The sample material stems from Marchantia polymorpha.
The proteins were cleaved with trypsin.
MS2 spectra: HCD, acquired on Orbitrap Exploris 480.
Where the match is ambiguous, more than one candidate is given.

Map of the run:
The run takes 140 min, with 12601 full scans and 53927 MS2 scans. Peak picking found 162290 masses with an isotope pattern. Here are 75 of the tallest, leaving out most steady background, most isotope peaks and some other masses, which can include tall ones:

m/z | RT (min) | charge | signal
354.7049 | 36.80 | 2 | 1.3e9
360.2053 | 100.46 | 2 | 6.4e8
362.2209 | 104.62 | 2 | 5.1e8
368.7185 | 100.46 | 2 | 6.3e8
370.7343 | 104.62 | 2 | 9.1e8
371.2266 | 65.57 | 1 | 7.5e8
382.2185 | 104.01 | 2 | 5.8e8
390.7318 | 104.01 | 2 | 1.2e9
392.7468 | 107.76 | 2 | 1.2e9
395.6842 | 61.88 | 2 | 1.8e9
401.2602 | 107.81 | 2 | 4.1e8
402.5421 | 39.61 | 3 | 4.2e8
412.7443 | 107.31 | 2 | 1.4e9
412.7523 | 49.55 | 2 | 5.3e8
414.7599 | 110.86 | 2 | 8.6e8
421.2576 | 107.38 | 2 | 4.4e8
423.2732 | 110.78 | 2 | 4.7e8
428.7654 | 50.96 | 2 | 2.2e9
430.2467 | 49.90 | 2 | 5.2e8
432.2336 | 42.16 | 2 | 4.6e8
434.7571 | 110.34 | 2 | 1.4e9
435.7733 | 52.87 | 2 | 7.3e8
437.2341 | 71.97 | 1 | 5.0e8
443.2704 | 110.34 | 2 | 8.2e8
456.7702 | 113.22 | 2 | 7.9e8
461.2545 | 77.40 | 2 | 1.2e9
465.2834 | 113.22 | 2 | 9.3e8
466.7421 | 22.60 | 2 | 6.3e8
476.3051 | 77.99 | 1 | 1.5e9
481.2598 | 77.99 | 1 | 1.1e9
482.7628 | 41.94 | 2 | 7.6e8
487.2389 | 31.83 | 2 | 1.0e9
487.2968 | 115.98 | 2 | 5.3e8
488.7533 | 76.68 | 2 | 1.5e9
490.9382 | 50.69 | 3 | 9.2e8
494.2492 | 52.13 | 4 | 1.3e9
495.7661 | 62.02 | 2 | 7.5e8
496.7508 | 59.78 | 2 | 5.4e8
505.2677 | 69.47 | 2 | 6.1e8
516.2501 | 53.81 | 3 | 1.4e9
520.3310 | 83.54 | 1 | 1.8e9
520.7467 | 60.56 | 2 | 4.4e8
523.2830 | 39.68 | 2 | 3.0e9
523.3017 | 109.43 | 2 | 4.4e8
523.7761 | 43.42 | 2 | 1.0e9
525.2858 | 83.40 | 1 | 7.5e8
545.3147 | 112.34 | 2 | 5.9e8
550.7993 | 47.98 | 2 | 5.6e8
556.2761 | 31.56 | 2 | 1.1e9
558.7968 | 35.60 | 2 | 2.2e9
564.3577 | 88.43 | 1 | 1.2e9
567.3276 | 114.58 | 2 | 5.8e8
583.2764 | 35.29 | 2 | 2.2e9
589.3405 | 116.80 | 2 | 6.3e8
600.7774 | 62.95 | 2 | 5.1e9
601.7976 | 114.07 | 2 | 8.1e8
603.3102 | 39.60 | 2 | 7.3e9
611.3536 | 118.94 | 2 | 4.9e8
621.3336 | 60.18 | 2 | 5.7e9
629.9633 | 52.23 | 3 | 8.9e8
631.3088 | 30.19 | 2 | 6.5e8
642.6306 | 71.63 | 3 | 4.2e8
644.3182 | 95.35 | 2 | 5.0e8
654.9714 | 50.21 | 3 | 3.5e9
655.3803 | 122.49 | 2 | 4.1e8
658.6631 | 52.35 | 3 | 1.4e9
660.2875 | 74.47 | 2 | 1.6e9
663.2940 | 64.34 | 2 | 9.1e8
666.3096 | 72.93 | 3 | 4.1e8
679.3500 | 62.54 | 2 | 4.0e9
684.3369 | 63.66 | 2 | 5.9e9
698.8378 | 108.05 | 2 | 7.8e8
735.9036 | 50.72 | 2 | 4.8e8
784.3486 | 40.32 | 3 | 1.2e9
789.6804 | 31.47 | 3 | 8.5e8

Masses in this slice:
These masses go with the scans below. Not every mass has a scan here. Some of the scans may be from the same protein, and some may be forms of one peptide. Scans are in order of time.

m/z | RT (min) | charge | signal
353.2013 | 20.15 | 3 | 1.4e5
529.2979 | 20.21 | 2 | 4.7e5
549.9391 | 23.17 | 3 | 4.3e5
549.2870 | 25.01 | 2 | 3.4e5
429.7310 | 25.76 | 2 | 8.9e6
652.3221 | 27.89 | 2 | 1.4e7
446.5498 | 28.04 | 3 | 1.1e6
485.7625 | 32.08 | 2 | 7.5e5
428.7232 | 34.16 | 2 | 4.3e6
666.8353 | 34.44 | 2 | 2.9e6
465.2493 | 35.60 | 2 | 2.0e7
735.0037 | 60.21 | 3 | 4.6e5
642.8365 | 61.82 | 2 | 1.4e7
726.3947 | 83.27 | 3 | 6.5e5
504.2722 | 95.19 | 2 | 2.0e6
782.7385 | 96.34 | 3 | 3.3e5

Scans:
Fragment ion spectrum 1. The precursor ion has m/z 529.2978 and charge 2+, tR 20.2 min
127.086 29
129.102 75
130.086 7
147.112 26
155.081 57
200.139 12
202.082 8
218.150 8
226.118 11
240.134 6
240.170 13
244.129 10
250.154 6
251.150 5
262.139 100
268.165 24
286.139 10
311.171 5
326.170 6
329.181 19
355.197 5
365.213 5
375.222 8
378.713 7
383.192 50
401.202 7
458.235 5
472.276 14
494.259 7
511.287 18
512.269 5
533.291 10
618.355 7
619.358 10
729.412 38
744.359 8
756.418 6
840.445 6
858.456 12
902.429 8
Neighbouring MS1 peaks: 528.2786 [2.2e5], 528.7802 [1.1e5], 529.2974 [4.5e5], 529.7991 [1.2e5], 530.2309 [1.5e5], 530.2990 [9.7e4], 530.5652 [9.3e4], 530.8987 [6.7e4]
Rank 1: AKEPVSVEAK - 99%
Assigned peaks:
y1	147.112
y2	218.150
y5	533.291
y7	729.412
y7++	365.213
y8	858.456
b2	200.139
b3	329.181
b8	840.445
y1-H2O	129.102
y1-NH3	130.086
b3-H2O	311.171
internal-EPV	326.170
internal-KEP	355.197
internal-PVSVE	512.269

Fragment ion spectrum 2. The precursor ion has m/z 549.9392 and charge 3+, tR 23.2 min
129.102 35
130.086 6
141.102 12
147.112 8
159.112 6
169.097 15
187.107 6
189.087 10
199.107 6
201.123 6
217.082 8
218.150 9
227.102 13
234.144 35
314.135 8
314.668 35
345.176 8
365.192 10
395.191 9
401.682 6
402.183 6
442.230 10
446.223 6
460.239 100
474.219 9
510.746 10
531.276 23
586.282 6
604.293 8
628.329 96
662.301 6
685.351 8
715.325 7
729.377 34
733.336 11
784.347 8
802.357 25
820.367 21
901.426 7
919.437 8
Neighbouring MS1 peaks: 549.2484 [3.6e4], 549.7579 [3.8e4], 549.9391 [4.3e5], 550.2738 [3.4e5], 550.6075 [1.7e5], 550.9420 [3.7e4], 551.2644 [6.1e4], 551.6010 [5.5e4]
Rank 1: SEKETSASVTPAPESK - 99%
Assigned peaks:
y1	147.112
y2	234.144
y4	460.239
y5	531.276
y6	628.329
y6++	314.668
y7	729.377
y7++	365.192
b2	217.082
b3	345.176
b4	474.219
b6	662.301
b7	733.336
b8	820.367
b9	919.437
b10++	510.746
y1-H2O	129.102
y1-NH3	130.086
y4-H2O	442.230
b7-H2O	715.325
b8-H2O	802.357
b8-H2O++	401.682
b9-H2O	901.426
b12-NH3++	586.282
a2	189.087
a4	446.223
internal-PA-CO	141.102
internal-SV-CO	159.112
internal-PA	169.097
internal-SV	187.107
internal-TP	199.107
internal-VT	201.123
internal-PE	227.102
internal-PES	314.135
internal-PAPE	395.191
b8-H2O++ M+1	402.183

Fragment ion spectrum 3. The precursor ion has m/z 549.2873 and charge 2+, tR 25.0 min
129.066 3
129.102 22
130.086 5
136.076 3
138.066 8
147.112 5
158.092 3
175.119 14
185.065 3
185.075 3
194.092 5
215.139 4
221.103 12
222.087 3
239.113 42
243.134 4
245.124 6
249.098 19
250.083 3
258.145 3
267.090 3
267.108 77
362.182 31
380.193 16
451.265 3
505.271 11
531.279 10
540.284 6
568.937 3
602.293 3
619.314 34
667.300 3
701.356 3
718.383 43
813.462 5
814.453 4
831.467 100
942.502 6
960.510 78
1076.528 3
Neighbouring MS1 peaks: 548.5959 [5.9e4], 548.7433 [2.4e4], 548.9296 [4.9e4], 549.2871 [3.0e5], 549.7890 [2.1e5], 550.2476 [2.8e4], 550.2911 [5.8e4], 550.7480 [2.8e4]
Rank 1: HELVNGSVSR - 99%
Assigned peaks:
y1	175.119
y5	505.271
y6	619.314
y7	718.383
y8	831.467
y9	960.510
b2	267.108
b3	380.193
y1-NH3	158.092
y2-NH3	245.124
y6-NH3	602.293
y7-NH3	701.356
y8-H2O	813.462
y9-H2O	942.502
b2-H2O	249.098
b3-H2O	362.182
a2	239.113
parent-H2O++	540.284
internal-EL-CO	215.139
internal-EL	243.134

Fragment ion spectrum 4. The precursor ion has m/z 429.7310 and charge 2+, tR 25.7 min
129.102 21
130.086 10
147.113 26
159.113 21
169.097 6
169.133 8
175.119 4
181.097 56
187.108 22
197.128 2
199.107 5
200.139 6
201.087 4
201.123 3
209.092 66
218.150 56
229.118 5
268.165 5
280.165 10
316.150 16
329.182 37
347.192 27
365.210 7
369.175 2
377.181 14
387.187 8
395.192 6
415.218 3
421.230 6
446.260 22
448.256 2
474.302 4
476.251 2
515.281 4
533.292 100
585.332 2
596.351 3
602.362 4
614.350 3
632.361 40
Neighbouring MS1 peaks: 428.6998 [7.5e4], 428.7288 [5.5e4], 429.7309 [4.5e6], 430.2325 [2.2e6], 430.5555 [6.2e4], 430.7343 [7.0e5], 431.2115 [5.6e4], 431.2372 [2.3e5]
Compared with scan 1, this peptide measures about 199.13 Da lighter. Shared peaks include that scan's y1, y2, y5 and y7++.
Rank 1: EPVSVEAK - 99%
Assigned peaks:
y1	147.113
y2	218.150
y3	347.192
y4	446.260
y5	533.292
y6	632.361
y7++	365.210
y1-H2O	129.102
y1-NH3	130.086
y2-H2O	200.139
y2-NH3	201.123
y3-H2O	329.182
y5-H2O	515.281
y6-H2O	614.350
b2-H2O	209.092
b4-H2O	395.192
a2	199.107
internal-VS-CO	159.113
internal-VS-H2O	169.097
internal-PV-CO	169.133
internal-VS	187.108
internal-PV	197.128
internal-EA	201.087
internal-VE	229.118
internal-SVE	316.150
internal-SVEA	387.187
internal-VSVE	415.218

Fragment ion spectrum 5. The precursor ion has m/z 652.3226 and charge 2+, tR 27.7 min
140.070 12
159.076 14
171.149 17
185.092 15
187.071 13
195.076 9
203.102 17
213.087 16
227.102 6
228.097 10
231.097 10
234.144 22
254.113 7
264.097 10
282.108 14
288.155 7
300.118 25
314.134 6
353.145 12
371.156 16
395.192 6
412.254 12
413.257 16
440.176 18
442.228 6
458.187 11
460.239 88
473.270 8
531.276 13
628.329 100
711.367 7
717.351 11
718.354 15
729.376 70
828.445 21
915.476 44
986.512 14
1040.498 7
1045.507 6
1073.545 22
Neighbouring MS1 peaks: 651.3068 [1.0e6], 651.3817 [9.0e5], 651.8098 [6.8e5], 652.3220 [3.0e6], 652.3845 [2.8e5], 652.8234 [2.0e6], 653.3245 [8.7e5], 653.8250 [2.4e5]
Compared with scan 2, the neutral mass is about 344.17 Da lighter. The peaks in common include scan 2's y2, y4, y5, y6 and y7.
Rank 1: ETSASVTPAPESK - 99%
Assigned peaks:
y2	234.144
y4	460.239
y5	531.276
y6	628.329
y7	729.376
y8	828.445
y9	915.476
y10	986.512
y11	1073.545
b2	231.097
y4-H2O	442.228
y7-H2O	711.367
b2-H2O	213.087
b3-H2O	300.118
b4-H2O	371.156
b5-H2O	458.187
a2	203.102
internal-SA	159.076
internal-PE	227.102
internal-SVT	288.155
internal-PES	314.134
internal-PAPE	395.192

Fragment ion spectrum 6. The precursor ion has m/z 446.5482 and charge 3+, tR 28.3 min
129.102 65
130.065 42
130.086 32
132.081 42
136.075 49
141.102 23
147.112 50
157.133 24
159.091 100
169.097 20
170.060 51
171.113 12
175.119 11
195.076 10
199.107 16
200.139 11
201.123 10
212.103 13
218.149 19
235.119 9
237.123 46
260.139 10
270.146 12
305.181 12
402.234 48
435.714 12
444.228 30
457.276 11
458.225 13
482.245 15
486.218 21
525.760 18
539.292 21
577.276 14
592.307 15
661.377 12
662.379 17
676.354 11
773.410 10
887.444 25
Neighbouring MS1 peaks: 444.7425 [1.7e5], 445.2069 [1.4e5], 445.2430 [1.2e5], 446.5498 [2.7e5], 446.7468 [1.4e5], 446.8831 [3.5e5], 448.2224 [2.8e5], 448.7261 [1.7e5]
Rank 1: WTYPNHHPSAK - 99%
Assigned peaks:
y1	147.112
y2	218.149
y3	305.181
y4	402.234
y5	539.292
y5++	270.146
y6	676.354
y8	887.444
y8++	444.228
y9++	525.760
y1-H2O	129.102
y1-NH3	130.086
y2-H2O	200.139
y2-NH3	201.123
y8-NH3++	435.714
a2	260.139
internal-PN	212.103
internal-HP	235.119
internal-PNHH	486.218
imm Y	136.075
imm W	159.091

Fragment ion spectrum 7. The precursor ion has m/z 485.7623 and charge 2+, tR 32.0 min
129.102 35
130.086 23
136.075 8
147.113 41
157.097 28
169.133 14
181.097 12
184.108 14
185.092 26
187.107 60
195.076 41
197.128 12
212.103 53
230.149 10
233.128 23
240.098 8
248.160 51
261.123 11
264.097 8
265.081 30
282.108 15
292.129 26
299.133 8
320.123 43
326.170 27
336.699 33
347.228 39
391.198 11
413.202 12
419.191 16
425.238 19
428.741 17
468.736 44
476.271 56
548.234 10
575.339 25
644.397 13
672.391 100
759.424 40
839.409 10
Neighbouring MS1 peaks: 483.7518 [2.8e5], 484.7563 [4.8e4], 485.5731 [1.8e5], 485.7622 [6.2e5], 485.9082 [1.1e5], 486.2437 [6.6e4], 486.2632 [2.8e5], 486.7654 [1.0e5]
Rank 1: NPSPVEVTK - 99%
Assigned peaks:
y1	147.113
y2	248.160
y3	347.228
y4	476.271
y5	575.339
y6	672.391
y6++	336.699
y7	759.424
y8++	428.741
b2	212.103
b3	299.133
y1-H2O	129.102
y1-NH3	130.086
y2-H2O	230.149
b2-NH3	195.076
b3-NH3	282.108
a2	184.108
internal-PS-CO	157.097
internal-PV-CO	169.133
internal-PS	185.092
internal-PV	197.128
internal-PVE	326.170
internal-SPVE	413.202
internal-PVEV	425.238

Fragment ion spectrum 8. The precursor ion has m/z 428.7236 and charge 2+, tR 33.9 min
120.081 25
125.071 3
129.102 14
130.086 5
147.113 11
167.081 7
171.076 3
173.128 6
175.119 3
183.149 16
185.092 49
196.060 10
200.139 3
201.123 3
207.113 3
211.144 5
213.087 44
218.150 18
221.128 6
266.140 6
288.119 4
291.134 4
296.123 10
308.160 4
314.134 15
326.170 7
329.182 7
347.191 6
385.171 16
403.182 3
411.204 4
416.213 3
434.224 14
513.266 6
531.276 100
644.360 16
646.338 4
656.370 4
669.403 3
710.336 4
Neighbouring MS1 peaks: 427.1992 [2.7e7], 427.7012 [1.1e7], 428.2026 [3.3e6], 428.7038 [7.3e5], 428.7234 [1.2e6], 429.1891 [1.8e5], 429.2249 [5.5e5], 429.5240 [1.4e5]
Rank 1: DPLPSEAK - 99%
Assigned peaks:
y1	147.113
y2	218.150
y3	347.191
y4	434.224
y5	531.276
y5++	266.140
y6	644.360
b2	213.087
b3	326.170
b7	710.336
y1-H2O	129.102
y1-NH3	130.086
y2-H2O	200.139
y2-NH3	201.123
y3-H2O	329.182
y4-H2O	416.213
y5-H2O	513.266
b3-H2O	308.160
a2	185.092
internal-PL-CO	183.149
internal-PL	211.144
internal-SEA	288.119
internal-PSE-H2O	296.123
internal-PSE	314.134
internal-PSEA	385.171

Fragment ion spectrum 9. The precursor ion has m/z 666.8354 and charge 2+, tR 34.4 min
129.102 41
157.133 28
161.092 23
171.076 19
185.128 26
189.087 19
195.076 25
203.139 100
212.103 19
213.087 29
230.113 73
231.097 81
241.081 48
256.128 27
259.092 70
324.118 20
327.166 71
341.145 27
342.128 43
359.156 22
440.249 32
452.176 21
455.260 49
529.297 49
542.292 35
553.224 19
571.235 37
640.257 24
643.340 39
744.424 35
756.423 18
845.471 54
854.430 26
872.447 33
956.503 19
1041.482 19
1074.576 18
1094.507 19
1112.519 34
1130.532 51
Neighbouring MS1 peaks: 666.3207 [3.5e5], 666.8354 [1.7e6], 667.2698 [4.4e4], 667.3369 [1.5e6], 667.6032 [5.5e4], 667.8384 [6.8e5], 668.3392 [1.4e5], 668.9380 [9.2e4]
Rank 1: EETQTSKPSAALA - 90%
Assigned peaks:
y2	203.139
y6	529.297
y8	744.424
y9	845.471
y11	1074.576
b2	259.092
b11	1130.532
y2-H2O	185.128
y10-NH3	956.503
b2-H2O	241.081
b3-H2O	342.128
b5-H2O	571.235
b10-H2O	1041.482
b11-H2O	1112.519
a2	231.097
internal-TS-CO	161.092
internal-TS-H2O	171.076
internal-TS	189.087
internal-TQ-H2O	212.103
internal-TQ	230.113
internal-PSA	256.128
internal-PSAA	327.166
internal-ETQ-H2O	341.145
internal-ETQ	359.156
internal-PSAAL	440.249

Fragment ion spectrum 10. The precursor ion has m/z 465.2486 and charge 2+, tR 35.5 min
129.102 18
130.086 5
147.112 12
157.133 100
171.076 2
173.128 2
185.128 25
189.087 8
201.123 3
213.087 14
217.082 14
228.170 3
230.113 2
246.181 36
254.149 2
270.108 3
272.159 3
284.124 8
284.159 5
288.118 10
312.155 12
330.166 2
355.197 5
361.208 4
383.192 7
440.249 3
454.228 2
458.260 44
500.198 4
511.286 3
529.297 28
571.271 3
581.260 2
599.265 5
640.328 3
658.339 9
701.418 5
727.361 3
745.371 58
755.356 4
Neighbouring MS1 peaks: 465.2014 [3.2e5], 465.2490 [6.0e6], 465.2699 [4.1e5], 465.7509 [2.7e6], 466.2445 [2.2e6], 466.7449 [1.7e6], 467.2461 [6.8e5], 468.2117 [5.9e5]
Rank 1: ALSEAPDVK - 99%
Assigned peaks:
y1	147.112
y2	246.181
y3	361.208
y4	458.260
y5	529.297
y6	658.339
y7	745.371
b2	185.128
b3	272.159
y1-H2O	129.102
y1-NH3	130.086
y2-H2O	228.170
y4-H2O	440.249
y5-H2O	511.286
y6-H2O	640.328
y7-H2O	727.361
b3-H2O	254.149
b4-H2O	383.192
b5-H2O	454.228
a2	157.133
internal-LS-CO	173.128
internal-SE-CO	189.087
internal-LS	201.123
internal-PD	213.087
internal-SE	217.082
internal-SEA-H2O	270.108
internal-APD	284.124
internal-SEA	288.118
internal-PDV	312.155
internal-LSE	330.166

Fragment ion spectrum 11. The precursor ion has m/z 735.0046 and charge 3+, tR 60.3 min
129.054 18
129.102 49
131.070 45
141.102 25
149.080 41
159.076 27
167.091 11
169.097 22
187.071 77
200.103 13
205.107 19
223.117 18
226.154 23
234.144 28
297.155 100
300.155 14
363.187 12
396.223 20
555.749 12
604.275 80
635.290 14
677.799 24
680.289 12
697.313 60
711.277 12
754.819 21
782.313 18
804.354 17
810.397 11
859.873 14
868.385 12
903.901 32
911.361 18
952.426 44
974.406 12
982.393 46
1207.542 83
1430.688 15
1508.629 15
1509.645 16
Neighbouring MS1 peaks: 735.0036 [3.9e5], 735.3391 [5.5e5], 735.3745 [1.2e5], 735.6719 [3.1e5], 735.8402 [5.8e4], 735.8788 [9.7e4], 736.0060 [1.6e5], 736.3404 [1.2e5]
Rank 1: GEIPAQVGEDPKAEAC[+45.9877]AQESK - 99%
Assigned peaks:
y2	234.144
y3	363.187
y6	711.277
y7	782.313
y8	911.361
y9	982.393
y10++	555.749
y11	1207.542
y11++	604.275
y14	1508.629
y14++	754.819
y15++	804.354
y16++	868.385
y17++	903.901
y18++	952.426
y18+++	635.290
b2	187.071
b3	300.155
y1-H2O	129.102
y16-NH3++	859.873
a2	159.076
internal-PA-CO	141.102
internal-PA	169.097
internal-AQ	200.103
internal-PK	226.154
internal-PAQ	297.155
internal-PAQV	396.223
y14 M+1	1509.645

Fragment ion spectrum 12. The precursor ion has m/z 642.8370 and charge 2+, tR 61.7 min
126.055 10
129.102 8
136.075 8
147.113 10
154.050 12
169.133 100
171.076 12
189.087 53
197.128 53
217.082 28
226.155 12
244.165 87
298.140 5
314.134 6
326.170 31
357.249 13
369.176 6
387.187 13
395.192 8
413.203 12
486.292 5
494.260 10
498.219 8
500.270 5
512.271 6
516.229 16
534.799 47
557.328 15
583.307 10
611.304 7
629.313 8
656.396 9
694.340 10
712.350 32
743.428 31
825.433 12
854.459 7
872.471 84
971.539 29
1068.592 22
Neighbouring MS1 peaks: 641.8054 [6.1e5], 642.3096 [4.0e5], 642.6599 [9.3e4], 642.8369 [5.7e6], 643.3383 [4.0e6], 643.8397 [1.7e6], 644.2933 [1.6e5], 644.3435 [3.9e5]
Rank 1: SEPVESVAEIPK - 99%
Assigned peaks:
y1	147.113
y2	244.165
y3	357.249
y4	486.292
y5	557.328
y6	656.396
y7	743.428
y8	872.471
y9	971.539
y10	1068.592
y10++	534.799
b2	217.082
b3	314.134
b4	413.203
y1-H2O	129.102
y2-H2O	226.155
y8-H2O	854.459
b4-H2O	395.192
a2	189.087
internal-PV-CO	169.133
internal-PV	197.128
internal-EPV	326.170
internal-ESVA	387.187
internal-PVESV	512.271
internal-PVESVA	583.307

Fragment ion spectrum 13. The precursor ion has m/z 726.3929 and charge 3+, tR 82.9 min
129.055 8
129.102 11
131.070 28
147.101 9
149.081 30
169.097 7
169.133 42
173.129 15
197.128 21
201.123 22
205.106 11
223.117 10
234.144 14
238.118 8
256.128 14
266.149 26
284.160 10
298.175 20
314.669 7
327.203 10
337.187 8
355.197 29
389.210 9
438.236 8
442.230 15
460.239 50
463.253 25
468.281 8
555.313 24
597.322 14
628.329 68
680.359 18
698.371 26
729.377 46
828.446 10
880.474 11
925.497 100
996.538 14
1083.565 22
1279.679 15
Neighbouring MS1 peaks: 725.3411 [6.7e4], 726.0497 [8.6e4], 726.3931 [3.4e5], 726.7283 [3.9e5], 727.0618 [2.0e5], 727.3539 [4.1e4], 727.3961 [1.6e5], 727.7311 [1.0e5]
Rank 1: ISPSAVIETPVSAPVTPAPESK - 99%
Assigned peaks:
y2	234.144
y4	460.239
y6	628.329
y6++	314.669
y7	729.377
y8	828.446
y9	925.497
y9++	463.253
y10	996.538
y11	1083.565
y13	1279.679
b2	201.123
b3	298.175
b6	555.313
y1-H2O	129.102
y4-H2O	442.230
b5-H2O	438.236
b9-H2O	880.474
a2	173.129
internal-AP	169.097
internal-PV-CO	169.133
internal-PV	197.128
internal-PSA-H2O	238.118
internal-PSA	256.128
internal-PAP	266.149
internal-PVS	284.160
internal-PSAV	355.197
internal-PSAVI	468.281
internal-PSAVIE	597.322

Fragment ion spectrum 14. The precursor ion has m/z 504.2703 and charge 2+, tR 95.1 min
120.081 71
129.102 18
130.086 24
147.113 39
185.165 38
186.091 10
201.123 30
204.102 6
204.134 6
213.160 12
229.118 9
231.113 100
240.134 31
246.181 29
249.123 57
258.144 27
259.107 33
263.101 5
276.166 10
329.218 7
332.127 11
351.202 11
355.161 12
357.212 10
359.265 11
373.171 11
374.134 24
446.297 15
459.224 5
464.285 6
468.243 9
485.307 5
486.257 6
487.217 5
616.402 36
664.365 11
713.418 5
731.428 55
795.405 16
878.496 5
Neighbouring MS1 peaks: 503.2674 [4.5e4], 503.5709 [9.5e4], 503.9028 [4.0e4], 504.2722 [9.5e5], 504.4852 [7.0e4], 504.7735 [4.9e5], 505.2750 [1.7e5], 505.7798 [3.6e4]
Rank 1: EFDLGSLVK - 90%
Assigned peaks:
y1	147.113
y2	246.181
y3	359.265
y4	446.297
y6	616.402
y7	731.428
y8	878.496
y1-H2O	129.102
y1-NH3	130.086
y5-H2O	485.307
y7-H2O	713.418
y7-H2O++	357.212
b2-H2O	259.107
b3-H2O	374.134
b4-H2O	487.217
a2	249.123
internal-LV-CO	185.165
internal-SL	201.123
internal-LV	213.160
internal-DL	229.118
internal-LGS-H2O	240.134
internal-LGS	258.144
internal-FD	263.101
internal-DLGS	373.171
imm F	120.081

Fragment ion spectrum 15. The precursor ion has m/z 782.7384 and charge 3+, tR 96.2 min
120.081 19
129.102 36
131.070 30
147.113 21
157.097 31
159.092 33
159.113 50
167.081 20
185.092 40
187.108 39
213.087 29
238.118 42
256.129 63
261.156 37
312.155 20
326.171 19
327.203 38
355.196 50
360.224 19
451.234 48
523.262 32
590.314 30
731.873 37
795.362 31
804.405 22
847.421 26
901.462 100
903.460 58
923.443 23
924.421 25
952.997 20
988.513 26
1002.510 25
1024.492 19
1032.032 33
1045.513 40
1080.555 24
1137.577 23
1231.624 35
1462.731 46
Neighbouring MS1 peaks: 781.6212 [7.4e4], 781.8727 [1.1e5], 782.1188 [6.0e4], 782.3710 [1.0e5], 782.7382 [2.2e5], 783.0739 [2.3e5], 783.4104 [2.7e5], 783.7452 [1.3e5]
Rank 1: VSPSAVIETPVEITPDVTEVNK plus a sodium ion in place of a proton (+21.982 Da), site not determined - 90%
Assigned peaks:
y1	147.113
y2	261.156
y3	360.224
y5	590.314
y7	804.405
y8	901.462
y8++	451.234
y9	1002.510
y13	1462.731
y13++	731.873
y16++	903.460
y17++	952.997
y18++	988.513
y19++	1032.032
y20++	1080.555
b2	187.108
b12	1231.624
y1-H2O	129.102
a2	159.113
internal-SP-CO	157.097
internal-SP-H2O	167.081
internal-SP	185.092
internal-PD	213.087
internal-PSA-H2O	238.118
internal-PSA	256.129
internal-PDV	312.155
internal-PSAV	355.196

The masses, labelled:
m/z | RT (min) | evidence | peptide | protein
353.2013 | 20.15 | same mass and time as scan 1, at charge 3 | AKEPVSVEAK | C2H2-type domain-containing protein (A0A176WS62)
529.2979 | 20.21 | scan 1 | AKEPVSVEAK | C2H2-type domain-containing protein (A0A176WS62)
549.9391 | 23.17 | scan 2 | SEKETSASVTPAPESK | C2H2-type domain-containing protein (A0A176WS62)
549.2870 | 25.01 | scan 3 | HELVNGSVSR | C2H2-type domain-containing protein (A0A176WS62)
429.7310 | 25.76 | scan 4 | EPVSVEAK | C2H2-type domain-containing protein (A0A176WS62)
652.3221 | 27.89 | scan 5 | ETSASVTPAPESK | C2H2-type domain-containing protein (A0A176WS62)
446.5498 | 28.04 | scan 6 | WTYPNHHPSAK | C2H2-type domain-containing protein (A0A176WS62)
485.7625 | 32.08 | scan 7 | NPSPVEVTK | C2H2-type domain-containing protein (A0A176WS62)
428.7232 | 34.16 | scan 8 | DPLPSEAK | C2H2-type domain-containing protein (A0A176WS62)
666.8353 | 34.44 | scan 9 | EETQTSKPSAALA | C2H2-type domain-containing protein (A0A176WS62)
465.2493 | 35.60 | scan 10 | ALSEAPDVK | C2H2-type domain-containing protein (A0A176WS62)
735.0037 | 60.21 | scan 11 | GEIPAQVGEDPKAEAC[+45.9877]AQESK | C2H2-type domain-containing protein (A0A176WS62)
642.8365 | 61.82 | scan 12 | SEPVESVAEIPK | C2H2-type domain-containing protein (A0A176WS62)
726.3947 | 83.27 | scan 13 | ISPSAVIETPVSAPVTPAPESK | C2H2-type domain-containing protein (A0A176WS62)
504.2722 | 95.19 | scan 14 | EFDLGSLVK | C2H2-type domain-containing protein (A0A176WS62)
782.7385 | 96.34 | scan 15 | VSPSAVIETPVEITPDVTEVNK and a sodium ion in place of a proton (+21.982 Da), position not fixed by the fragments | C2H2-type domain-containing protein (A0A176WS62)

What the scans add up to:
- Scans 1, 2, 3, 4, 5, 6, 7, 8, 9, 10, 11, 12, 13, 14 and 15: 15 peptides of C2H2-type domain-containing protein (AXG93_93s1050, A0A176WS62). These scans cover residues 143-153, 195-204, 350-357, 379-400, 405-417, 519-530, 540-586, 694-703, 845-853, 864-872 and 881-901 of its 1338 residues.